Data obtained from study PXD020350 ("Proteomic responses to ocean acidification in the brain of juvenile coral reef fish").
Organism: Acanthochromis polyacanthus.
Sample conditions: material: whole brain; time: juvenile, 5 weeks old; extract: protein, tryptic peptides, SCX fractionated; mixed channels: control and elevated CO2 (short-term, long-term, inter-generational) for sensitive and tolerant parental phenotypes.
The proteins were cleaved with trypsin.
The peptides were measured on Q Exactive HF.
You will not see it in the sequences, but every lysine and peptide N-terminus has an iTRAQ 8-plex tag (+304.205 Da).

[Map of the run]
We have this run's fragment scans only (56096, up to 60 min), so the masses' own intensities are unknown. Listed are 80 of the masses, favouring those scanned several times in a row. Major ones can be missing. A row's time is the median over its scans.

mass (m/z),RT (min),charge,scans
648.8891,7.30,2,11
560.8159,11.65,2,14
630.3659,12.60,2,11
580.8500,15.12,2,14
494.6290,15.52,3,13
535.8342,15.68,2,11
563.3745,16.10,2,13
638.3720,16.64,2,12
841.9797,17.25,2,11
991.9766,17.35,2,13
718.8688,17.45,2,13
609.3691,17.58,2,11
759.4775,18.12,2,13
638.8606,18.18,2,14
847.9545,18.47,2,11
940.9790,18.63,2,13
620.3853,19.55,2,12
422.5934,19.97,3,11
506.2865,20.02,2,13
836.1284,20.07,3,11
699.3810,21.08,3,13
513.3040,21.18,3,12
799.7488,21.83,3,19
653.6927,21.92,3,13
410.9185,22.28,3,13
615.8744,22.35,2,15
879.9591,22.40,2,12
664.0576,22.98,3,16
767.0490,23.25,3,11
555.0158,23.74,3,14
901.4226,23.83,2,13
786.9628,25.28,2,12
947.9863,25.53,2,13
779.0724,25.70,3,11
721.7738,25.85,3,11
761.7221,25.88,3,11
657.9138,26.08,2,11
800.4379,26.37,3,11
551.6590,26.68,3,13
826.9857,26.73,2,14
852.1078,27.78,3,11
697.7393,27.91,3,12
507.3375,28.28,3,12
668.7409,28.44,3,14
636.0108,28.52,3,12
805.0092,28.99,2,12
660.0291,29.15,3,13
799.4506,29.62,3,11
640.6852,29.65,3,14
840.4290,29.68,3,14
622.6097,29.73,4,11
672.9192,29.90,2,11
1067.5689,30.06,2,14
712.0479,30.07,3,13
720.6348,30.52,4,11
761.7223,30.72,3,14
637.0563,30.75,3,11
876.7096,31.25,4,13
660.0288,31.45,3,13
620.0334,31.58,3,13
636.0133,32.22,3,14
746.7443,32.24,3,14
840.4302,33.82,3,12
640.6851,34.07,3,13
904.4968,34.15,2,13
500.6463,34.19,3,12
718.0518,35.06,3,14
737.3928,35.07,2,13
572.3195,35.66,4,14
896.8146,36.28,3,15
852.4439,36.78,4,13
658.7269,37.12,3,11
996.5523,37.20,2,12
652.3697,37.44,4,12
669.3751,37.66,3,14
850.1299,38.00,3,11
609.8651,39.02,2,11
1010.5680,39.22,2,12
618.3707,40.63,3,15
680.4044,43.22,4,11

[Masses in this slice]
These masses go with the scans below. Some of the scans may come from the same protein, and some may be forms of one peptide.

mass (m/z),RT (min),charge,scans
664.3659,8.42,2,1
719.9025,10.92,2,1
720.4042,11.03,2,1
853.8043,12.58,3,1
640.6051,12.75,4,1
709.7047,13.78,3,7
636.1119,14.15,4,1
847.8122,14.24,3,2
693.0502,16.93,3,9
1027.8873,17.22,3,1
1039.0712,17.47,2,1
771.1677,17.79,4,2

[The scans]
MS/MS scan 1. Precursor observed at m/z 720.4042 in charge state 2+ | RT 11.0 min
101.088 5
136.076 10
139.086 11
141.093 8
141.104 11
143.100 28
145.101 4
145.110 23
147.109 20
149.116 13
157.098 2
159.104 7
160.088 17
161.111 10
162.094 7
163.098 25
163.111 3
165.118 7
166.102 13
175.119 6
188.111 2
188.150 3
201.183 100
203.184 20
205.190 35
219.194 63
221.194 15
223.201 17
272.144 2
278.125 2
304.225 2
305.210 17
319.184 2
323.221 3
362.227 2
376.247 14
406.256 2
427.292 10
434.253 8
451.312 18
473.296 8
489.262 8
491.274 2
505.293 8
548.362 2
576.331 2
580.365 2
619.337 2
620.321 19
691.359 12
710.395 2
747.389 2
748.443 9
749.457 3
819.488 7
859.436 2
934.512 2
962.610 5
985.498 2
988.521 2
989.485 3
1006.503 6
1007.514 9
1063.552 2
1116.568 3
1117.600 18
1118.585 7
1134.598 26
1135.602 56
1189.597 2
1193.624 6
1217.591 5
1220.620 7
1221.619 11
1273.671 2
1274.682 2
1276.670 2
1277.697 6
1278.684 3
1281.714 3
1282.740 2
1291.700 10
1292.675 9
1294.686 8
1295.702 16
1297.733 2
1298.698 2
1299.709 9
Peak assignments: 305.210 -> cleaved tag, 376.247 -> b1, 451.312 -> y1, 505.293 -> b2, 580.365 -> y2, 620.321 -> b3, 691.359 -> b4, 748.443 -> y4, 819.488 -> y5, 859.436 -> b6, 934.512 -> y6, 1063.552 -> y7
Proposed peptide: AEDAPAEK isolated at M+1 - 70%
Protein: Myristoylated alanine-rich C-kinase substrate (A0A3Q1FGA3), if the peptide is right

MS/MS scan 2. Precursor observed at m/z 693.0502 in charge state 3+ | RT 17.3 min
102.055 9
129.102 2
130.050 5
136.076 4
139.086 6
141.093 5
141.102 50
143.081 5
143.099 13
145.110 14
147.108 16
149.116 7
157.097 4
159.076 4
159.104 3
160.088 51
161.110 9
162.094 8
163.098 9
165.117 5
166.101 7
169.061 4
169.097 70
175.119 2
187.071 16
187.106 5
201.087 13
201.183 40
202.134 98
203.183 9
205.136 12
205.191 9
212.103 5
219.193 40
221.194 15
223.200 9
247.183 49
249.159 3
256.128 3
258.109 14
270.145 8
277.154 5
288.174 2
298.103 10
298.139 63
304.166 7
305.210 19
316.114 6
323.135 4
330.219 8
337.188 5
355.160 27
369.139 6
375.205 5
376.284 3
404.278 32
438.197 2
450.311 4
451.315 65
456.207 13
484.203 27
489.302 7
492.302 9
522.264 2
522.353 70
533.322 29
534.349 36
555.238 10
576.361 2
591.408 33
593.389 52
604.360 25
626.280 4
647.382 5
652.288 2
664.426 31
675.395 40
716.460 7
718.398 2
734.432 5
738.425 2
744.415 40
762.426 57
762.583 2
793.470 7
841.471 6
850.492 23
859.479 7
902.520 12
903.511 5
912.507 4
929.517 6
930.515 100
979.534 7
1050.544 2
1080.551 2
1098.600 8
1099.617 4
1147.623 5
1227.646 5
Peak assignments: 102.055 -> immonium E, 256.128 -> int(ASP), 258.109 -> int(AEG), 298.103 -> int(EGE-H2O), 298.139 -> int(PAE), 305.210 -> cleaved tag, 316.114 -> int(EGE), 337.188 -> int(PAPA), 355.160 -> int(PAEG), 376.284 -> a1, 404.278 -> b1, 451.315 -> y1, 484.203 -> int(PAEGE), 522.353 -> y2, 533.322 -> b2, 555.238 -> int(PAEGEA), 576.361 -> a3, 593.389 -> y3, 604.360 -> b3, 664.426 -> y4, 675.395 -> b4, 734.432 -> a5, 744.415 -> b5-H2O, 762.426 -> b5, 793.470 -> y5, 841.471 -> b6-H2O, 850.492 -> y6, 859.479 -> b6, 902.520 -> a7, 912.507 -> b7-H2O, 930.515 -> b7, 979.534 -> y7, 1098.600 -> b9, 1147.623 -> y9, 1227.646 -> b10
Proposed peptide: VEAASPAPAEGEAAAK - 99%
Protein: Myristoylated alanine-rich C-kinase substrate (A0A3Q1FGA3)

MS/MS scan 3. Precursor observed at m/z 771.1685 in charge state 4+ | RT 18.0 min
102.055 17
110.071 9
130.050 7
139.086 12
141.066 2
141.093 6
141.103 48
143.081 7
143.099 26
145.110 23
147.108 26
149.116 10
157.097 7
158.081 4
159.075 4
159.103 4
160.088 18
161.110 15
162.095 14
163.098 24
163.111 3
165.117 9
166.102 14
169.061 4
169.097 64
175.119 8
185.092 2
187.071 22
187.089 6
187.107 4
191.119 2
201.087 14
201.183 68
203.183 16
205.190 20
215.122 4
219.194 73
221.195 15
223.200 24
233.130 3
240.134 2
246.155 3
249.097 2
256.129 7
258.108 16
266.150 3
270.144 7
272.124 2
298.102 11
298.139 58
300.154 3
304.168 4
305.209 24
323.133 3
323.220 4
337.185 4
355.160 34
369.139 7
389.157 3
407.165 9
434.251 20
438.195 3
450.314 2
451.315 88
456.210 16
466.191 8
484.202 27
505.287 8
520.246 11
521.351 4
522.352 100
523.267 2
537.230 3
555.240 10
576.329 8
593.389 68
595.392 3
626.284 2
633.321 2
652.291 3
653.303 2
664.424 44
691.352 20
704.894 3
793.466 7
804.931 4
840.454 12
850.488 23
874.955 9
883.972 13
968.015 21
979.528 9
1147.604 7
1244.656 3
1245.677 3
Relative to scan 2, this peptide measures about 1004.52 Da heavier. The peaks in common include scan 2's y1, y2, y3, y4, y5, y6, y7 and y9.
Peak assignments: 102.055 -> immonium E, 240.134 -> int(APA), 256.129 -> int(ASP), 258.108 -> int(AAD), 266.150 -> int(PAP), 272.124 -> int(EAA), 298.139 -> int(PAE), 300.154 -> int(VEA), 305.209 -> cleaved tag, 337.185 -> int(PAPA), 355.160 -> int(PAEG), 434.251 -> b1, 451.315 -> y1, 484.202 -> int(PAEGE), 505.287 -> b2, 522.352 -> y2, 555.240 -> int(PAEGEA), 576.329 -> b3, 593.389 -> y3, 664.424 -> y4, 691.352 -> b4, 704.894 -> b8^2, 793.466 -> y5, 804.931 -> b10^2, 840.454 -> b11^2, 850.488 -> y6, 874.955 -> b12-H2O^2, 883.972 -> b12^2, 968.015 -> b14^2, 979.528 -> y7, 1147.604 -> y9, 1244.656 -> y20-H2O^2
Proposed peptide: EAADGEKVEAASPAPAEGEAAAK - 99%
Protein: Myristoylated alanine-rich C-kinase substrate (A0A3Q1FGA3)

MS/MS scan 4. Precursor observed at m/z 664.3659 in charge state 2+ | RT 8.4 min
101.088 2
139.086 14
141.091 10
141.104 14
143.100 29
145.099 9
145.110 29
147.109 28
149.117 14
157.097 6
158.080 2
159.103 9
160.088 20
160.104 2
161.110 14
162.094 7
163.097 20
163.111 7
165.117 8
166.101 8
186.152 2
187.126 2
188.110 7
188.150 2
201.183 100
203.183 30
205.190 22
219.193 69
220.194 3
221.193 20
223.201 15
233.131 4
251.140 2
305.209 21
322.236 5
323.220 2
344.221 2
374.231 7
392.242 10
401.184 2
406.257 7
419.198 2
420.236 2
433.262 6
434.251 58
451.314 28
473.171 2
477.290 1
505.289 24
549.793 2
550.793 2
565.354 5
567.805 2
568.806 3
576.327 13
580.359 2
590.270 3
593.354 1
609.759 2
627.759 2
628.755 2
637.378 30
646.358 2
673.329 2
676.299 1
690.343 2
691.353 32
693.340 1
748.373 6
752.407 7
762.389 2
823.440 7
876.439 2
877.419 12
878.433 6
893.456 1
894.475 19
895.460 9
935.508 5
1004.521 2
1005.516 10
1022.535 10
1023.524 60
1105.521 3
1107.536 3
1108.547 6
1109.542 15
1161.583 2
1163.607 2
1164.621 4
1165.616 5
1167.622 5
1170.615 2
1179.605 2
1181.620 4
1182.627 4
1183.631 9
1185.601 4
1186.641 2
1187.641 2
Relative to scan 3, this peptide measures about 1753.93 Da lighter. The peaks in common include that scan's b1, b2, b3, b4 and y1.
Peak assignments: 305.209 -> cleaved tag, 406.257 -> a1, 434.251 -> b1, 451.314 -> y1, 477.290 -> a2, 505.289 -> b2, 576.327 -> b3, 580.359 -> y2, 637.378 -> y3, 691.353 -> b4, 748.373 -> b5, 752.407 -> y4, 823.440 -> y5, 877.419 -> b6, 894.475 -> y6
Proposed peptide: EAADGEK - 99%
Protein: Myristoylated alanine-rich C-kinase substrate (A0A3Q1FGA3)

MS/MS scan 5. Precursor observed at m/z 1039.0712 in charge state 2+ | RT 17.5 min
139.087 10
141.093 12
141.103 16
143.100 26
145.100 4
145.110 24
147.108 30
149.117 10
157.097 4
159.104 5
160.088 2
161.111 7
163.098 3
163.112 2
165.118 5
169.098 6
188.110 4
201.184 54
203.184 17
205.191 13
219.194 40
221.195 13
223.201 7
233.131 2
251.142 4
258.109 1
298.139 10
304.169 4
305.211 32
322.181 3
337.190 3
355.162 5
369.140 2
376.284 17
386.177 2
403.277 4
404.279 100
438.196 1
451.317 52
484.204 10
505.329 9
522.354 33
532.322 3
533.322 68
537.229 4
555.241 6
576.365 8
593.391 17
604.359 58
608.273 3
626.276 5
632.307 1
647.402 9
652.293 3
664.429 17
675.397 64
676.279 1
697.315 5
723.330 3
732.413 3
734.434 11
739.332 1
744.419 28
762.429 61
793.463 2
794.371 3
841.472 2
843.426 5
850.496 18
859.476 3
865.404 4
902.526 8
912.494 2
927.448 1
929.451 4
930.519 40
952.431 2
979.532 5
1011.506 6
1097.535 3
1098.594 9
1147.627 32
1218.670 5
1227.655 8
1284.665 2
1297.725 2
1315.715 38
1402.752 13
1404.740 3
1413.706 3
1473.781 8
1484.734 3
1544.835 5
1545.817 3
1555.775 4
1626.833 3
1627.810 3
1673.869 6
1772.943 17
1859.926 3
Same neutral mass as scan 2, at another charge and at about the same time. Shared peaks include scan 2's y1, y2, y3, y4, y5, y6, y7 and y9.
Peak assignments: 141.103 -> int(PA-CO), 169.098 -> int(PA), 258.109 -> int(AEG), 298.139 -> int(PAE), 305.211 -> cleaved tag, 355.162 -> int(PAEG), 376.284 -> a1, 404.279 -> b1, 451.317 -> y1, 484.204 -> int(PAEGE), 505.329 -> a2, 522.354 -> y2, 533.322 -> b2, 555.241 -> int(PAEGEA), 576.365 -> a3, 593.391 -> y3, 604.359 -> b3, 647.402 -> y4-NH3, 664.429 -> y4, 675.397 -> b4, 734.434 -> a5, 744.419 -> b5-H2O, 762.429 -> b5, 793.463 -> y5, 841.472 -> b6-H2O, 850.496 -> y6, 859.476 -> b6, 902.526 -> a7, 912.494 -> b7-H2O, 930.519 -> b7, 979.532 -> y7, 1098.594 -> b9, 1147.627 -> y9, 1218.670 -> y10, 1227.655 -> b10, 1284.665 -> b11, 1297.725 -> y11-H2O, 1315.715 -> y11, 1402.752 -> y12, 1413.706 -> b12, 1473.781 -> y13, 1484.734 -> b13, 1544.835 -> y14, 1555.775 -> b14, 1626.833 -> b15, 1673.869 -> y15
Proposed peptide: VEAASPAPAEGEAAAK - 99%
Protein: Myristoylated alanine-rich C-kinase substrate (A0A3Q1FGA3)

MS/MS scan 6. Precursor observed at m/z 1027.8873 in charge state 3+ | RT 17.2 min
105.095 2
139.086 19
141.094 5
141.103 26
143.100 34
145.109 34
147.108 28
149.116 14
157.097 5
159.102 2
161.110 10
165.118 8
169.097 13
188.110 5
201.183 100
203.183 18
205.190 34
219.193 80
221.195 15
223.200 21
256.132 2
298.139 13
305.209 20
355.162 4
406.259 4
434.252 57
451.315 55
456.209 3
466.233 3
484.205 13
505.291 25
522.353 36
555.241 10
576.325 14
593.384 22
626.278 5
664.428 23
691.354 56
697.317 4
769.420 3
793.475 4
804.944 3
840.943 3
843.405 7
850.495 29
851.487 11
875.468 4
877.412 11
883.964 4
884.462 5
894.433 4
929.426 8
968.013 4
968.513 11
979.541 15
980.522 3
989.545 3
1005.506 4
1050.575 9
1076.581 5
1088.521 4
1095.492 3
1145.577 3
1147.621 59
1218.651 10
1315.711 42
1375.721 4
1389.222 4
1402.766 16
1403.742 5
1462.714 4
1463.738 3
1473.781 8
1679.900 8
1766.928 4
The same neutral mass as scan 3, at another charge. The peaks in common include that scan's y1, y2, y3, y4, y5, y6, y7 and y9.
Peak assignments: 141.103 -> int(PA-CO), 169.097 -> int(PA), 298.139 -> int(PAE), 305.209 -> cleaved tag, 355.162 -> int(PAEG), 406.259 -> a1, 434.252 -> b1, 451.315 -> y1, 484.205 -> int(PAEGE), 505.291 -> b2, 522.353 -> y2, 555.241 -> int(PAEGEA), 576.325 -> b3, 593.384 -> y3, 664.428 -> y4, 691.354 -> b4, 769.420 -> b9^2, 793.475 -> y5, 804.944 -> b10^2, 850.495 -> y6, 875.468 -> b12-NH3^2, 877.412 -> b6, 883.964 -> b12^2, 884.462 -> b12^2 M+1, 968.013 -> b14^2, 979.541 -> y7, 1050.575 -> y8, 1147.621 -> y9, 1218.651 -> y10, 1315.711 -> y11, 1402.766 -> y12, 1473.781 -> y13, 1679.900 -> b11, 1766.928 -> b12
Proposed peptide: EAADGEKVEAASPAPAEGEAAAK - 99%
Protein: Myristoylated alanine-rich C-kinase substrate (A0A3Q1FGA3)

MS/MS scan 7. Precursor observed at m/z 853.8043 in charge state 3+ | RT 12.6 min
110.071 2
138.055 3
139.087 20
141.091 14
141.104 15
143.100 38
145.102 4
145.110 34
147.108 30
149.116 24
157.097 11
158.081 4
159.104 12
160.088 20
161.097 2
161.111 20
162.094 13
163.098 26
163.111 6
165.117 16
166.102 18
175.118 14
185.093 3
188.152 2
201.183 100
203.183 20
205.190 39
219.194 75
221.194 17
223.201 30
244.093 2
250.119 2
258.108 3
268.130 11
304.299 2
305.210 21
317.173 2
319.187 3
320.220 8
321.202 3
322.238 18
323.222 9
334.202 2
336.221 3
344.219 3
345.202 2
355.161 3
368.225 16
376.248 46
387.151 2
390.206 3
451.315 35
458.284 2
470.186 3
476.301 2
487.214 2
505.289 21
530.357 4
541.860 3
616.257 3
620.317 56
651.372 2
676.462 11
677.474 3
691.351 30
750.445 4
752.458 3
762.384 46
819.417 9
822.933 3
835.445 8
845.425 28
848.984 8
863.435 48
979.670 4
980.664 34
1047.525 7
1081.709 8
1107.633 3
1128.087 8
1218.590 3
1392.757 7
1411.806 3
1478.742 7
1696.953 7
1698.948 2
Peak assignments: 258.108 -> int(DAA), 305.210 -> cleaved tag, 376.248 -> b1, 387.151 -> int(EDAA), 451.315 -> y1, 487.214 -> int(PSTSN), 505.289 -> b2, 616.257 -> int(PSTSNE), 620.317 -> b3, 691.351 -> b4, 762.384 -> b5, 835.445 -> a6, 845.425 -> b6-H2O, 848.984 -> y10^2, 863.435 -> b6, 980.664 -> y3, 1047.525 -> b8, 1081.709 -> y4, 1696.953 -> y10
Proposed peptide: AEDAATPSTSNETPKK - 99%
Protein: Myristoylated alanine-rich C-kinase substrate (A0A3Q1FGA3)

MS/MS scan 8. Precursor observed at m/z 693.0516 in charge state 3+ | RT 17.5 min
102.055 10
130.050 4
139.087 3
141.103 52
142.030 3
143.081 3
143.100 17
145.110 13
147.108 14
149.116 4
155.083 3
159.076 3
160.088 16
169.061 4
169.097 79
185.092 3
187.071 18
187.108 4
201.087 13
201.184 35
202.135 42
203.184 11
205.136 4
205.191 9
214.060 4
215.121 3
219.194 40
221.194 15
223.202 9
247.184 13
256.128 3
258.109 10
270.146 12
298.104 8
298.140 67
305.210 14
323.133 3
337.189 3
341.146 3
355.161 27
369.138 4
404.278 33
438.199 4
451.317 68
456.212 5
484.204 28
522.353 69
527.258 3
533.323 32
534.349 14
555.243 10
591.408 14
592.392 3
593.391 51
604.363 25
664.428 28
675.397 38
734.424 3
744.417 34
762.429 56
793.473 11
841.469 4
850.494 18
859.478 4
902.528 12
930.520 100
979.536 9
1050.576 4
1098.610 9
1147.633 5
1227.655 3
Same precursor as scan 2 and at about the same time. Shared peaks include that scan's y1, y2, y3, y4, y5, y6, y7 and y9.
Peak assignments: 102.055 -> immonium E, 141.103 -> int(PA-CO), 143.081 -> int(AA), 159.076 -> int(AS), 169.061 -> int(EG-H2O), 169.097 -> int(PA), 185.092 -> int(SP), 187.071 -> int(EG), 201.087 -> int(EA), 256.128 -> int(ASP), 258.109 -> int(AEG), 298.140 -> int(PAE), 305.210 -> cleaved tag, 337.189 -> int(PAPA), 355.161 -> int(PAEG), 404.278 -> b1, 451.317 -> y1, 484.204 -> int(PAEGE), 522.353 -> y2, 533.323 -> b2, 555.243 -> int(PAEGEA), 593.391 -> y3, 604.363 -> b3, 664.428 -> y4, 675.397 -> b4, 744.417 -> b5-H2O, 762.429 -> b5, 793.473 -> y5, 841.469 -> b6-H2O, 850.494 -> y6, 859.478 -> b6, 902.528 -> a7, 930.520 -> b7, 979.536 -> y7, 1050.576 -> y8, 1098.610 -> b9, 1147.633 -> y9, 1227.655 -> b10
Proposed peptide: VEAASPAPAEGEAAAK - 99%
Protein: Myristoylated alanine-rich C-kinase substrate (A0A3Q1FGA3)

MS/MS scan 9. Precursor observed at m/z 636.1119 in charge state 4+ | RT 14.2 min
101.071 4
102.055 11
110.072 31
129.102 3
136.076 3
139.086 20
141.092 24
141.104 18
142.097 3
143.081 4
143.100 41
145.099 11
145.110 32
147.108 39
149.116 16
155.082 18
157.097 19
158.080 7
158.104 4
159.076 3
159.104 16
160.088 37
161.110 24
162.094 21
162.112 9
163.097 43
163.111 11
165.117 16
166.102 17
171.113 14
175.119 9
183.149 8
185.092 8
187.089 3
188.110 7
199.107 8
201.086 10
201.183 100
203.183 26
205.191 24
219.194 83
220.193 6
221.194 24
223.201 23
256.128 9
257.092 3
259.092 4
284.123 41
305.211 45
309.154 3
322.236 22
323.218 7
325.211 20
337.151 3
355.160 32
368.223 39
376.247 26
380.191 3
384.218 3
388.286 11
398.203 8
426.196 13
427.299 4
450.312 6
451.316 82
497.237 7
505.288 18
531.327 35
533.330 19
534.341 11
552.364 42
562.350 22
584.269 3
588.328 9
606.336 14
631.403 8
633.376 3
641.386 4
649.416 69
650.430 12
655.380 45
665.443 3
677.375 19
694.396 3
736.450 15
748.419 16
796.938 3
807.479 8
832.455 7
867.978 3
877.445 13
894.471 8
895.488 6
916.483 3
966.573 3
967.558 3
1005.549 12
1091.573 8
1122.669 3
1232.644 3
Peak assignments: 102.055 -> immonium E, 256.128 -> int(ASP), 284.123 -> int(PGE), 305.211 -> cleaved tag, 325.211 -> y3^2, 355.160 -> int(PGEA), 376.247 -> b1, 426.196 -> int(PGEAA), 451.316 -> y1, 497.237 -> int(PGEAAA), 505.288 -> b2, 552.364 -> y2, 588.328 -> b3-H2O, 606.336 -> b3, 631.403 -> y3-H2O, 649.416 -> y3, 655.380 -> b7^2, 677.375 -> b4, 736.450 -> y4, 748.419 -> b5, 796.938 -> b10^2, 807.479 -> y5, 832.455 -> b11^2, 867.978 -> b12^2, 877.445 -> b6
Proposed peptide: AETAAEKPGEAAASPTK - 99%
Protein: Myristoylated alanine-rich C-kinase substrate (A0A3Q1FGA3)

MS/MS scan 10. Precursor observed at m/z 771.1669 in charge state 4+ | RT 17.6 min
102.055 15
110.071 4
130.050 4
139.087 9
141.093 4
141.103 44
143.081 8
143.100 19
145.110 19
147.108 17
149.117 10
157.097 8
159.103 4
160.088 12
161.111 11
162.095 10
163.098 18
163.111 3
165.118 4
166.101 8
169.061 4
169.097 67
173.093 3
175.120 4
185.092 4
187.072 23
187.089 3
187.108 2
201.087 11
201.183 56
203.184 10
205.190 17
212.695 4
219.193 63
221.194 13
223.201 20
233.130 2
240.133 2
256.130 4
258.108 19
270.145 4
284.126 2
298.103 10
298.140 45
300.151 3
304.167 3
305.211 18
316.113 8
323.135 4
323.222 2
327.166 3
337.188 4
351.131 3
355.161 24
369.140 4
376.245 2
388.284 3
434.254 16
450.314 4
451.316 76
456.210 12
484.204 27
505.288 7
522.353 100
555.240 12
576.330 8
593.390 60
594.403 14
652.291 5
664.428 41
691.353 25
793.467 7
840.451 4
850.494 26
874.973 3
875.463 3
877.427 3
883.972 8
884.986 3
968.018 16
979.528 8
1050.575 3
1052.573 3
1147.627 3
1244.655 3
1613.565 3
Same neutral mass as scan 6, in a different charge state and at about the same time. Shared peaks include that scan's y2, y3, y4, y5, y6, y7, y8 and y9.
Peak assignments: 102.055 -> immonium E, 240.133 -> int(APA), 256.130 -> int(ASP), 258.108 -> int(AAD), 298.103 -> int(EGE-H2O), 298.140 -> int(PAE), 305.211 -> cleaved tag, 316.113 -> int(EGE), 327.166 -> int(AASP), 337.188 -> int(PAPA), 355.161 -> int(PAEG), 434.254 -> b1, 451.316 -> y1, 484.204 -> int(PAEGE), 505.288 -> b2, 522.353 -> y2, 555.240 -> int(PAEGEA), 576.330 -> b3, 593.390 -> y3, 664.428 -> y4, 691.353 -> b4, 793.467 -> y5, 840.451 -> b11^2, 850.494 -> y6, 874.973 -> b12-H2O^2, 875.463 -> b12-NH3^2, 877.427 -> b6, 883.972 -> b12^2, 968.018 -> b14^2, 979.528 -> y7, 1050.575 -> y8, 1147.627 -> y9, 1244.655 -> y20-H2O^2
Proposed peptide: EAADGEKVEAASPAPAEGEAAAK - 99%
Protein: Myristoylated alanine-rich C-kinase substrate (A0A3Q1FGA3)

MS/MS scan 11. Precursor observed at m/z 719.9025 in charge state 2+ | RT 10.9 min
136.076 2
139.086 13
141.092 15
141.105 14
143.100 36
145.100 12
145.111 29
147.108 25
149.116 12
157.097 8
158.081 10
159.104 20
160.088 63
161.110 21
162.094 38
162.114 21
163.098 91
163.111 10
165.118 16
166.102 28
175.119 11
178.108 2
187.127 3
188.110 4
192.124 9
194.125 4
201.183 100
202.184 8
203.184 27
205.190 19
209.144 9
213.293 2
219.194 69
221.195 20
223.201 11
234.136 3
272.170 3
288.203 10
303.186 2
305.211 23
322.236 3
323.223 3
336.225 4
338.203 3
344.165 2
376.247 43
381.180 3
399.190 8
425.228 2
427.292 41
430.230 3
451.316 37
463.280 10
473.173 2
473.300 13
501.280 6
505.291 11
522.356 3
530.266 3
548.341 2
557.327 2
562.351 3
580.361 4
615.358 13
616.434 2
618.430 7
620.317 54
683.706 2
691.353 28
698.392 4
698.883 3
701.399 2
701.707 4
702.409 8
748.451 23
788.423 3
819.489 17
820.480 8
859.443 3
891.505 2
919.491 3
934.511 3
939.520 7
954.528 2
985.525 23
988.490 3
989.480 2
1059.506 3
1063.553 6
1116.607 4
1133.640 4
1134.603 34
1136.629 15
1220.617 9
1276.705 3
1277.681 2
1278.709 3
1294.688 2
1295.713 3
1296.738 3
Peak assignments: 305.211 -> cleaved tag, 376.247 -> b1, 451.316 -> y1, 505.291 -> b2, 562.351 -> y2-H2O, 580.361 -> y2, 620.317 -> b3, 691.353 -> b4, 748.451 -> y4, 819.489 -> y5, 859.443 -> b6, 934.511 -> y6, 988.490 -> b7, 1063.553 -> y7
Proposed peptide: AEDAPAEK - 99%
Protein: Myristoylated alanine-rich C-kinase substrate (A0A3Q1FGA3)

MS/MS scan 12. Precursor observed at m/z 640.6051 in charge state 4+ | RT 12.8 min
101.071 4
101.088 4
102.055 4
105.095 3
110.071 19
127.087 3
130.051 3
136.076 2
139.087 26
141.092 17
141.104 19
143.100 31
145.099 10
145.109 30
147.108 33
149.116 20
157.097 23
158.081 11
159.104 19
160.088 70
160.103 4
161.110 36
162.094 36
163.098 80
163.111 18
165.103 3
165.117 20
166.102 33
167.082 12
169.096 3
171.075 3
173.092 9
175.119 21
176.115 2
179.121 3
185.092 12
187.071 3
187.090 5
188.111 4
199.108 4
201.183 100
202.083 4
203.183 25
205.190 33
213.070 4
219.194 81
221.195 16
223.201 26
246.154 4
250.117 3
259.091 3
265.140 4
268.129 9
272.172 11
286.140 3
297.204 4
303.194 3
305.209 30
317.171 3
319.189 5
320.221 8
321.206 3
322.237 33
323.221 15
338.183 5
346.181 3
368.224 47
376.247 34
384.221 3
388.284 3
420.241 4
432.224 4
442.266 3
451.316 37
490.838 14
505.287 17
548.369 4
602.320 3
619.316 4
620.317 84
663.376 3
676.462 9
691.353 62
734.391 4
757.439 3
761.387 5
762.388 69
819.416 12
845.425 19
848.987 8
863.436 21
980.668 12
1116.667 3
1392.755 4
The same neutral mass as scan 7, in a different charge state and at about the same time. The peaks in common include that scan's b2, b3, b4, b5, b6, y1, y3 and y10^2.
Peak assignments: 102.055 -> immonium E, 268.129 -> int(TPS-H2O), 286.140 -> int(TPS), 305.209 -> cleaved tag, 376.247 -> b1, 442.266 -> y6^3, 451.316 -> y1, 490.838 -> y3^2, 505.287 -> b2, 620.317 -> b3, 691.353 -> b4, 734.391 -> a5, 762.388 -> b5, 845.425 -> b6-H2O, 848.987 -> y10^2, 863.436 -> b6, 980.668 -> y3
Proposed peptide: AEDAATPSTSNETPKK - 99%
Protein: Myristoylated alanine-rich C-kinase substrate (A0A3Q1FGA3)

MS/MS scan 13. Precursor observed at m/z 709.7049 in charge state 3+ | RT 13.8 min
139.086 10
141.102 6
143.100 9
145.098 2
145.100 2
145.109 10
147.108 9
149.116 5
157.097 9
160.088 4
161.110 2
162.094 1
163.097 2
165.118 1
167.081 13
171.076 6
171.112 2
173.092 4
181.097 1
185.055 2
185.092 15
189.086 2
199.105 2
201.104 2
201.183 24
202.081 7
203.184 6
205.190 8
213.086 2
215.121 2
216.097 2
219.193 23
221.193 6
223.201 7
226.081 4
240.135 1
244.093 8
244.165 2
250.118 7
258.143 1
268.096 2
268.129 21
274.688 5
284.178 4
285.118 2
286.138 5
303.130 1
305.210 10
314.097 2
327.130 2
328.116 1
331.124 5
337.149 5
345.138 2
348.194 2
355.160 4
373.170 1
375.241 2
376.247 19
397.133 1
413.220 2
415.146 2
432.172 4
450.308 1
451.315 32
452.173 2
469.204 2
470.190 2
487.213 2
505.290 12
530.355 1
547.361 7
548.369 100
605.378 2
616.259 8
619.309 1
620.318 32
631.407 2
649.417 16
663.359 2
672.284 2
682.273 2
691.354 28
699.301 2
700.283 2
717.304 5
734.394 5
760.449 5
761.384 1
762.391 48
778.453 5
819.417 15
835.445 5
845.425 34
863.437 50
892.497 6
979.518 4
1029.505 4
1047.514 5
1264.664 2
Against scan 7, this peptide measures about 432.30 Da lighter. The peaks in common include scan 7's b1, b2, b3, b4, b5, b6, b8 and y1. Shifted by that mass: that scan's y3 to 548.369 (y2 here), y4 to 649.417 (y3 here), y10 to 1264.664 (y9 here).
Peak assignments: 145.098 -> int(AT-CO), 157.097 -> int(PS-CO), 167.081 -> int(PS-H2O), 171.076 -> int(ST-H2O), 171.112 -> int(TP-CO), 173.092 -> int(AT), 181.097 -> int(TP-H2O), 185.092 -> int(PS), 189.086 -> int(ST), 199.105 -> int(TP), 202.081 -> int(SN), 216.097 -> int(NE-CO), 226.081 -> int(NE-H2O), 244.093 -> int(NE), 268.129 -> int(TPS-H2O), 274.688 -> y2^2, 285.118 -> int(TSN-H2O), 286.138 -> int(TPS), 303.130 -> int(TSN), 305.210 -> cleaved tag, 327.130 -> int(NET-H2O), 331.124 -> int(SNE), 345.138 -> int(NET), 373.170 -> int(PSTS), 376.247 -> b1, 432.172 -> int(TSNE), 451.315 -> y1, 487.213 -> int(PSTSN), 505.290 -> b2, 530.355 -> y2-H2O, 548.369 -> y2, 616.259 -> int(PSTSNE), 620.318 -> b3, 631.407 -> y3-H2O, 649.417 -> y3, 663.359 -> a4, 691.354 -> b4, 734.394 -> a5, 760.449 -> y4-H2O, 762.391 -> b5, 778.453 -> y4, 835.445 -> a6, 845.425 -> b6-H2O, 863.437 -> b6, 892.497 -> y5, 1029.505 -> b8-H2O, 1047.514 -> b8, 1264.664 -> y9
Proposed peptide: AEDAATPSTSNETPK - 99%
Protein: Myristoylated alanine-rich C-kinase substrate (A0A3Q1FGA3)

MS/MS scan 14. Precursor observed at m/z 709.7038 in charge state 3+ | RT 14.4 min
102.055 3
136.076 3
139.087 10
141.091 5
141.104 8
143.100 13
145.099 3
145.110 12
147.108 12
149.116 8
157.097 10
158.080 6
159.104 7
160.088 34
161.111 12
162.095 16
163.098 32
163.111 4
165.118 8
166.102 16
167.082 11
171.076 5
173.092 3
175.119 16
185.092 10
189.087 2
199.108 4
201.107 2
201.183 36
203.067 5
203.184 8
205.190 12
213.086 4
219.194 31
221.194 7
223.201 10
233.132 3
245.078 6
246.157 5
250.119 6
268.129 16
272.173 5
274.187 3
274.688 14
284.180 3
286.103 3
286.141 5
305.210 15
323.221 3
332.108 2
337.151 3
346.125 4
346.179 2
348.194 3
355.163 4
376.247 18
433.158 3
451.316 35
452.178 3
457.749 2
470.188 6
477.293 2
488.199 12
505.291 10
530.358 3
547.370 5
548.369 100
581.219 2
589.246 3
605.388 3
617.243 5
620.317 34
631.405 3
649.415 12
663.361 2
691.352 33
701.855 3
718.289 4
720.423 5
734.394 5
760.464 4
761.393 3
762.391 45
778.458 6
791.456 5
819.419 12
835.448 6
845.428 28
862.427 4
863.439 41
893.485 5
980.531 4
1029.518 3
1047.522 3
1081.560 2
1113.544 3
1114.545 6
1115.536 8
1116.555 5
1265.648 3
Same precursor as scan 13. Shared peaks include that scan's b5, b6, b8, y1, y2, y2^2, y3 and y4.
Peak assignments: 102.055 -> immonium E, 268.129 -> int(TPS-H2O), 274.688 -> y2^2, 286.141 -> int(TPS), 305.210 -> cleaved tag, 376.247 -> b1, 451.316 -> y1, 477.293 -> a2, 505.291 -> b2, 530.358 -> y2-H2O, 548.369 -> y2, 620.317 -> b3, 631.405 -> y3-H2O, 649.415 -> y3, 663.361 -> a4, 691.352 -> b4, 734.394 -> a5, 762.391 -> b5, 778.458 -> y4, 835.448 -> a6, 845.428 -> b6-H2O, 863.439 -> b6, 1029.518 -> b8-H2O, 1047.522 -> b8
Proposed peptide: AEDAATPSTSNETPK - 99%
Protein: Myristoylated alanine-rich C-kinase substrate (A0A3Q1FGA3)

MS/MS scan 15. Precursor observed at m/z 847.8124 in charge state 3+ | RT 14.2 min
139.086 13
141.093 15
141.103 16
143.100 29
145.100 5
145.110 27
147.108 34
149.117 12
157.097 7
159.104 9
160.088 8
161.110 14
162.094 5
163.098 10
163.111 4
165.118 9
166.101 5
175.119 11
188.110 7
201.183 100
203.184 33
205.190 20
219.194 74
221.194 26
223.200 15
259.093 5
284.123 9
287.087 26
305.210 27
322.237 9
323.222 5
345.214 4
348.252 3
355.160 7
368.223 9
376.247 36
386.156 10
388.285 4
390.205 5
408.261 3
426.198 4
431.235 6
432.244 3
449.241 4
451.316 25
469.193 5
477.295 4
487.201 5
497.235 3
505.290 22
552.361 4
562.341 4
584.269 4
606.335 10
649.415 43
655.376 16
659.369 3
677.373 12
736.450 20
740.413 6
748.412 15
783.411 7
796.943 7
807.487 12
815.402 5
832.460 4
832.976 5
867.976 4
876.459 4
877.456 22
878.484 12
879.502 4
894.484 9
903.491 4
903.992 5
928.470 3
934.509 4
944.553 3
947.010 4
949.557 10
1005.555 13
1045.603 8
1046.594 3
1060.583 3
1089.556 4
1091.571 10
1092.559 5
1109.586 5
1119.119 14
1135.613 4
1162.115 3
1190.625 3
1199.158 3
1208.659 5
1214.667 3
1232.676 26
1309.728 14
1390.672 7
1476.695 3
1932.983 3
Same neutral mass as scan 9, at another charge and at about the same time. Recurring here: that scan's b10^2, b11^2, b12^2, y1, y2, y3, y4 and y5.
Peak assignments: 284.123 -> int(PGE), 305.210 -> cleaved tag, 348.252 -> a1, 355.160 -> int(PGEA), 376.247 -> b1, 426.198 -> int(PGEAA), 451.316 -> y1, 477.295 -> a2, 497.235 -> int(PGEAAA), 505.290 -> b2, 552.361 -> y2, 606.335 -> b3, 649.415 -> y3, 655.376 -> b7^2, 659.369 -> b4-H2O, 677.373 -> b4, 736.450 -> y4, 748.412 -> b5, 796.943 -> b10^2, 807.487 -> y5, 832.460 -> b11^2, 867.976 -> b12^2, 877.456 -> b6, 894.484 -> b13-H2O^2, 903.491 -> b13^2, 903.992 -> b13^2 M+1, 947.010 -> b14^2, 949.557 -> y7, 1060.583 -> y8-H2O, 1135.613 -> y9, 1214.667 -> y10-H2O, 1232.676 -> y10
Proposed peptide: AETAAEKPGEAAASPTK - 99%
Protein: Myristoylated alanine-rich C-kinase substrate (A0A3Q1FGA3)

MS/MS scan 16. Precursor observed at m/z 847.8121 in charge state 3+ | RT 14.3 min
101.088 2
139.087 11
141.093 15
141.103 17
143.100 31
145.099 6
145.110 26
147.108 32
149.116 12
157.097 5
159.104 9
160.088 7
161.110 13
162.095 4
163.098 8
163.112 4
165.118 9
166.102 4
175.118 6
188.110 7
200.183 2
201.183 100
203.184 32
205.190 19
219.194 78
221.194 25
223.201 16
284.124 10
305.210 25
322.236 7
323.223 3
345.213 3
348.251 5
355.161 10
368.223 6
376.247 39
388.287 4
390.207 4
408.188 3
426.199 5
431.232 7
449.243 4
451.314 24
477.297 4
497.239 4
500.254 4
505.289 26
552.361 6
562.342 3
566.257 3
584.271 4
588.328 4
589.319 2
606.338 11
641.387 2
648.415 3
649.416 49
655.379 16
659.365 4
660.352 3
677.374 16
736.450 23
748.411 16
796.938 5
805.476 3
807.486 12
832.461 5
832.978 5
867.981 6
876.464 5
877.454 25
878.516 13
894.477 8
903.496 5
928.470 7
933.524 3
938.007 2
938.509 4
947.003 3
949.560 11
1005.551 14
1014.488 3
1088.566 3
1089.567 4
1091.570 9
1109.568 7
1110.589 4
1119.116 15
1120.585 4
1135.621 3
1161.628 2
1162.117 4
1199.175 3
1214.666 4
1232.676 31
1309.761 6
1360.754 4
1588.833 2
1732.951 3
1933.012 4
The same precursor as scan 15 and at about the same time. Recurring here: scan 15's y1, y2, y3, y4, y5, y7, y9 and y10.
Peak assignments: 284.124 -> int(PGE), 305.210 -> cleaved tag, 348.251 -> a1, 355.161 -> int(PGEA), 376.247 -> b1, 426.199 -> int(PGEAA), 451.314 -> y1, 477.297 -> a2, 505.289 -> b2, 552.361 -> y2, 588.328 -> b3-H2O, 606.338 -> b3, 649.416 -> y3, 655.379 -> b7^2, 659.365 -> b4-H2O, 677.374 -> b4, 736.450 -> y4, 748.411 -> b5, 796.938 -> b10^2, 807.486 -> y5, 832.461 -> b11^2, 832.978 -> y11^2, 867.981 -> b12^2, 877.454 -> b6, 878.516 -> y6, 894.477 -> b13-H2O^2, 903.496 -> b13^2, 938.007 -> b14-H2O^2, 938.509 -> b14-NH3^2, 947.003 -> b14^2, 949.560 -> y7, 1135.621 -> y9, 1214.666 -> y10-H2O, 1232.676 -> y10, 1309.761 -> b7
Proposed peptide: AETAAEKPGEAAASPTK - 99%
Protein: Myristoylated alanine-rich C-kinase substrate (A0A3Q1FGA3)

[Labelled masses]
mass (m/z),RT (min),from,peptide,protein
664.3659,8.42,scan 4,EAADGEK,Myristoylated alanine-rich C-kinase substrate (A0A3Q1FGA3)
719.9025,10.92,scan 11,AEDAPAEK,Myristoylated alanine-rich C-kinase substrate (A0A3Q1FGA3)
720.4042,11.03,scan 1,AEDAPAEK isolated at M+1 (uncertain),"Myristoylated alanine-rich C-kinase substrate (A0A3Q1FGA3), if the peptide is right"
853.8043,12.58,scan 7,AEDAATPSTSNETPKK,Myristoylated alanine-rich C-kinase substrate (A0A3Q1FGA3)
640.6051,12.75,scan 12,AEDAATPSTSNETPKK,Myristoylated alanine-rich C-kinase substrate (A0A3Q1FGA3)
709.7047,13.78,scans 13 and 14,AEDAATPSTSNETPK,Myristoylated alanine-rich C-kinase substrate (A0A3Q1FGA3)
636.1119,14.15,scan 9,AETAAEKPGEAAASPTK,Myristoylated alanine-rich C-kinase substrate (A0A3Q1FGA3)
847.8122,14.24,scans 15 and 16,AETAAEKPGEAAASPTK,Myristoylated alanine-rich C-kinase substrate (A0A3Q1FGA3)
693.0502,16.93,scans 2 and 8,VEAASPAPAEGEAAAK,Myristoylated alanine-rich C-kinase substrate (A0A3Q1FGA3)
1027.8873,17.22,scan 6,EAADGEKVEAASPAPAEGEAAAK,Myristoylated alanine-rich C-kinase substrate (A0A3Q1FGA3)
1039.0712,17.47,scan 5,VEAASPAPAEGEAAAK,Myristoylated alanine-rich C-kinase substrate (A0A3Q1FGA3)
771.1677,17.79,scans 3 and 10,EAADGEKVEAASPAPAEGEAAAK,Myristoylated alanine-rich C-kinase substrate (A0A3Q1FGA3)

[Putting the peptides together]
- Scans 2, 3, 4, 5, 6, 7, 8, 9, 10, 11, 12, 13, 14, 15 and 16: 7 peptides of Myristoylated alanine-rich C-kinase substrate (A0A3Q1FGA3). These scans cover residues 12-28 and 74-120 of its 270 residues. Scan 1 may belong here too.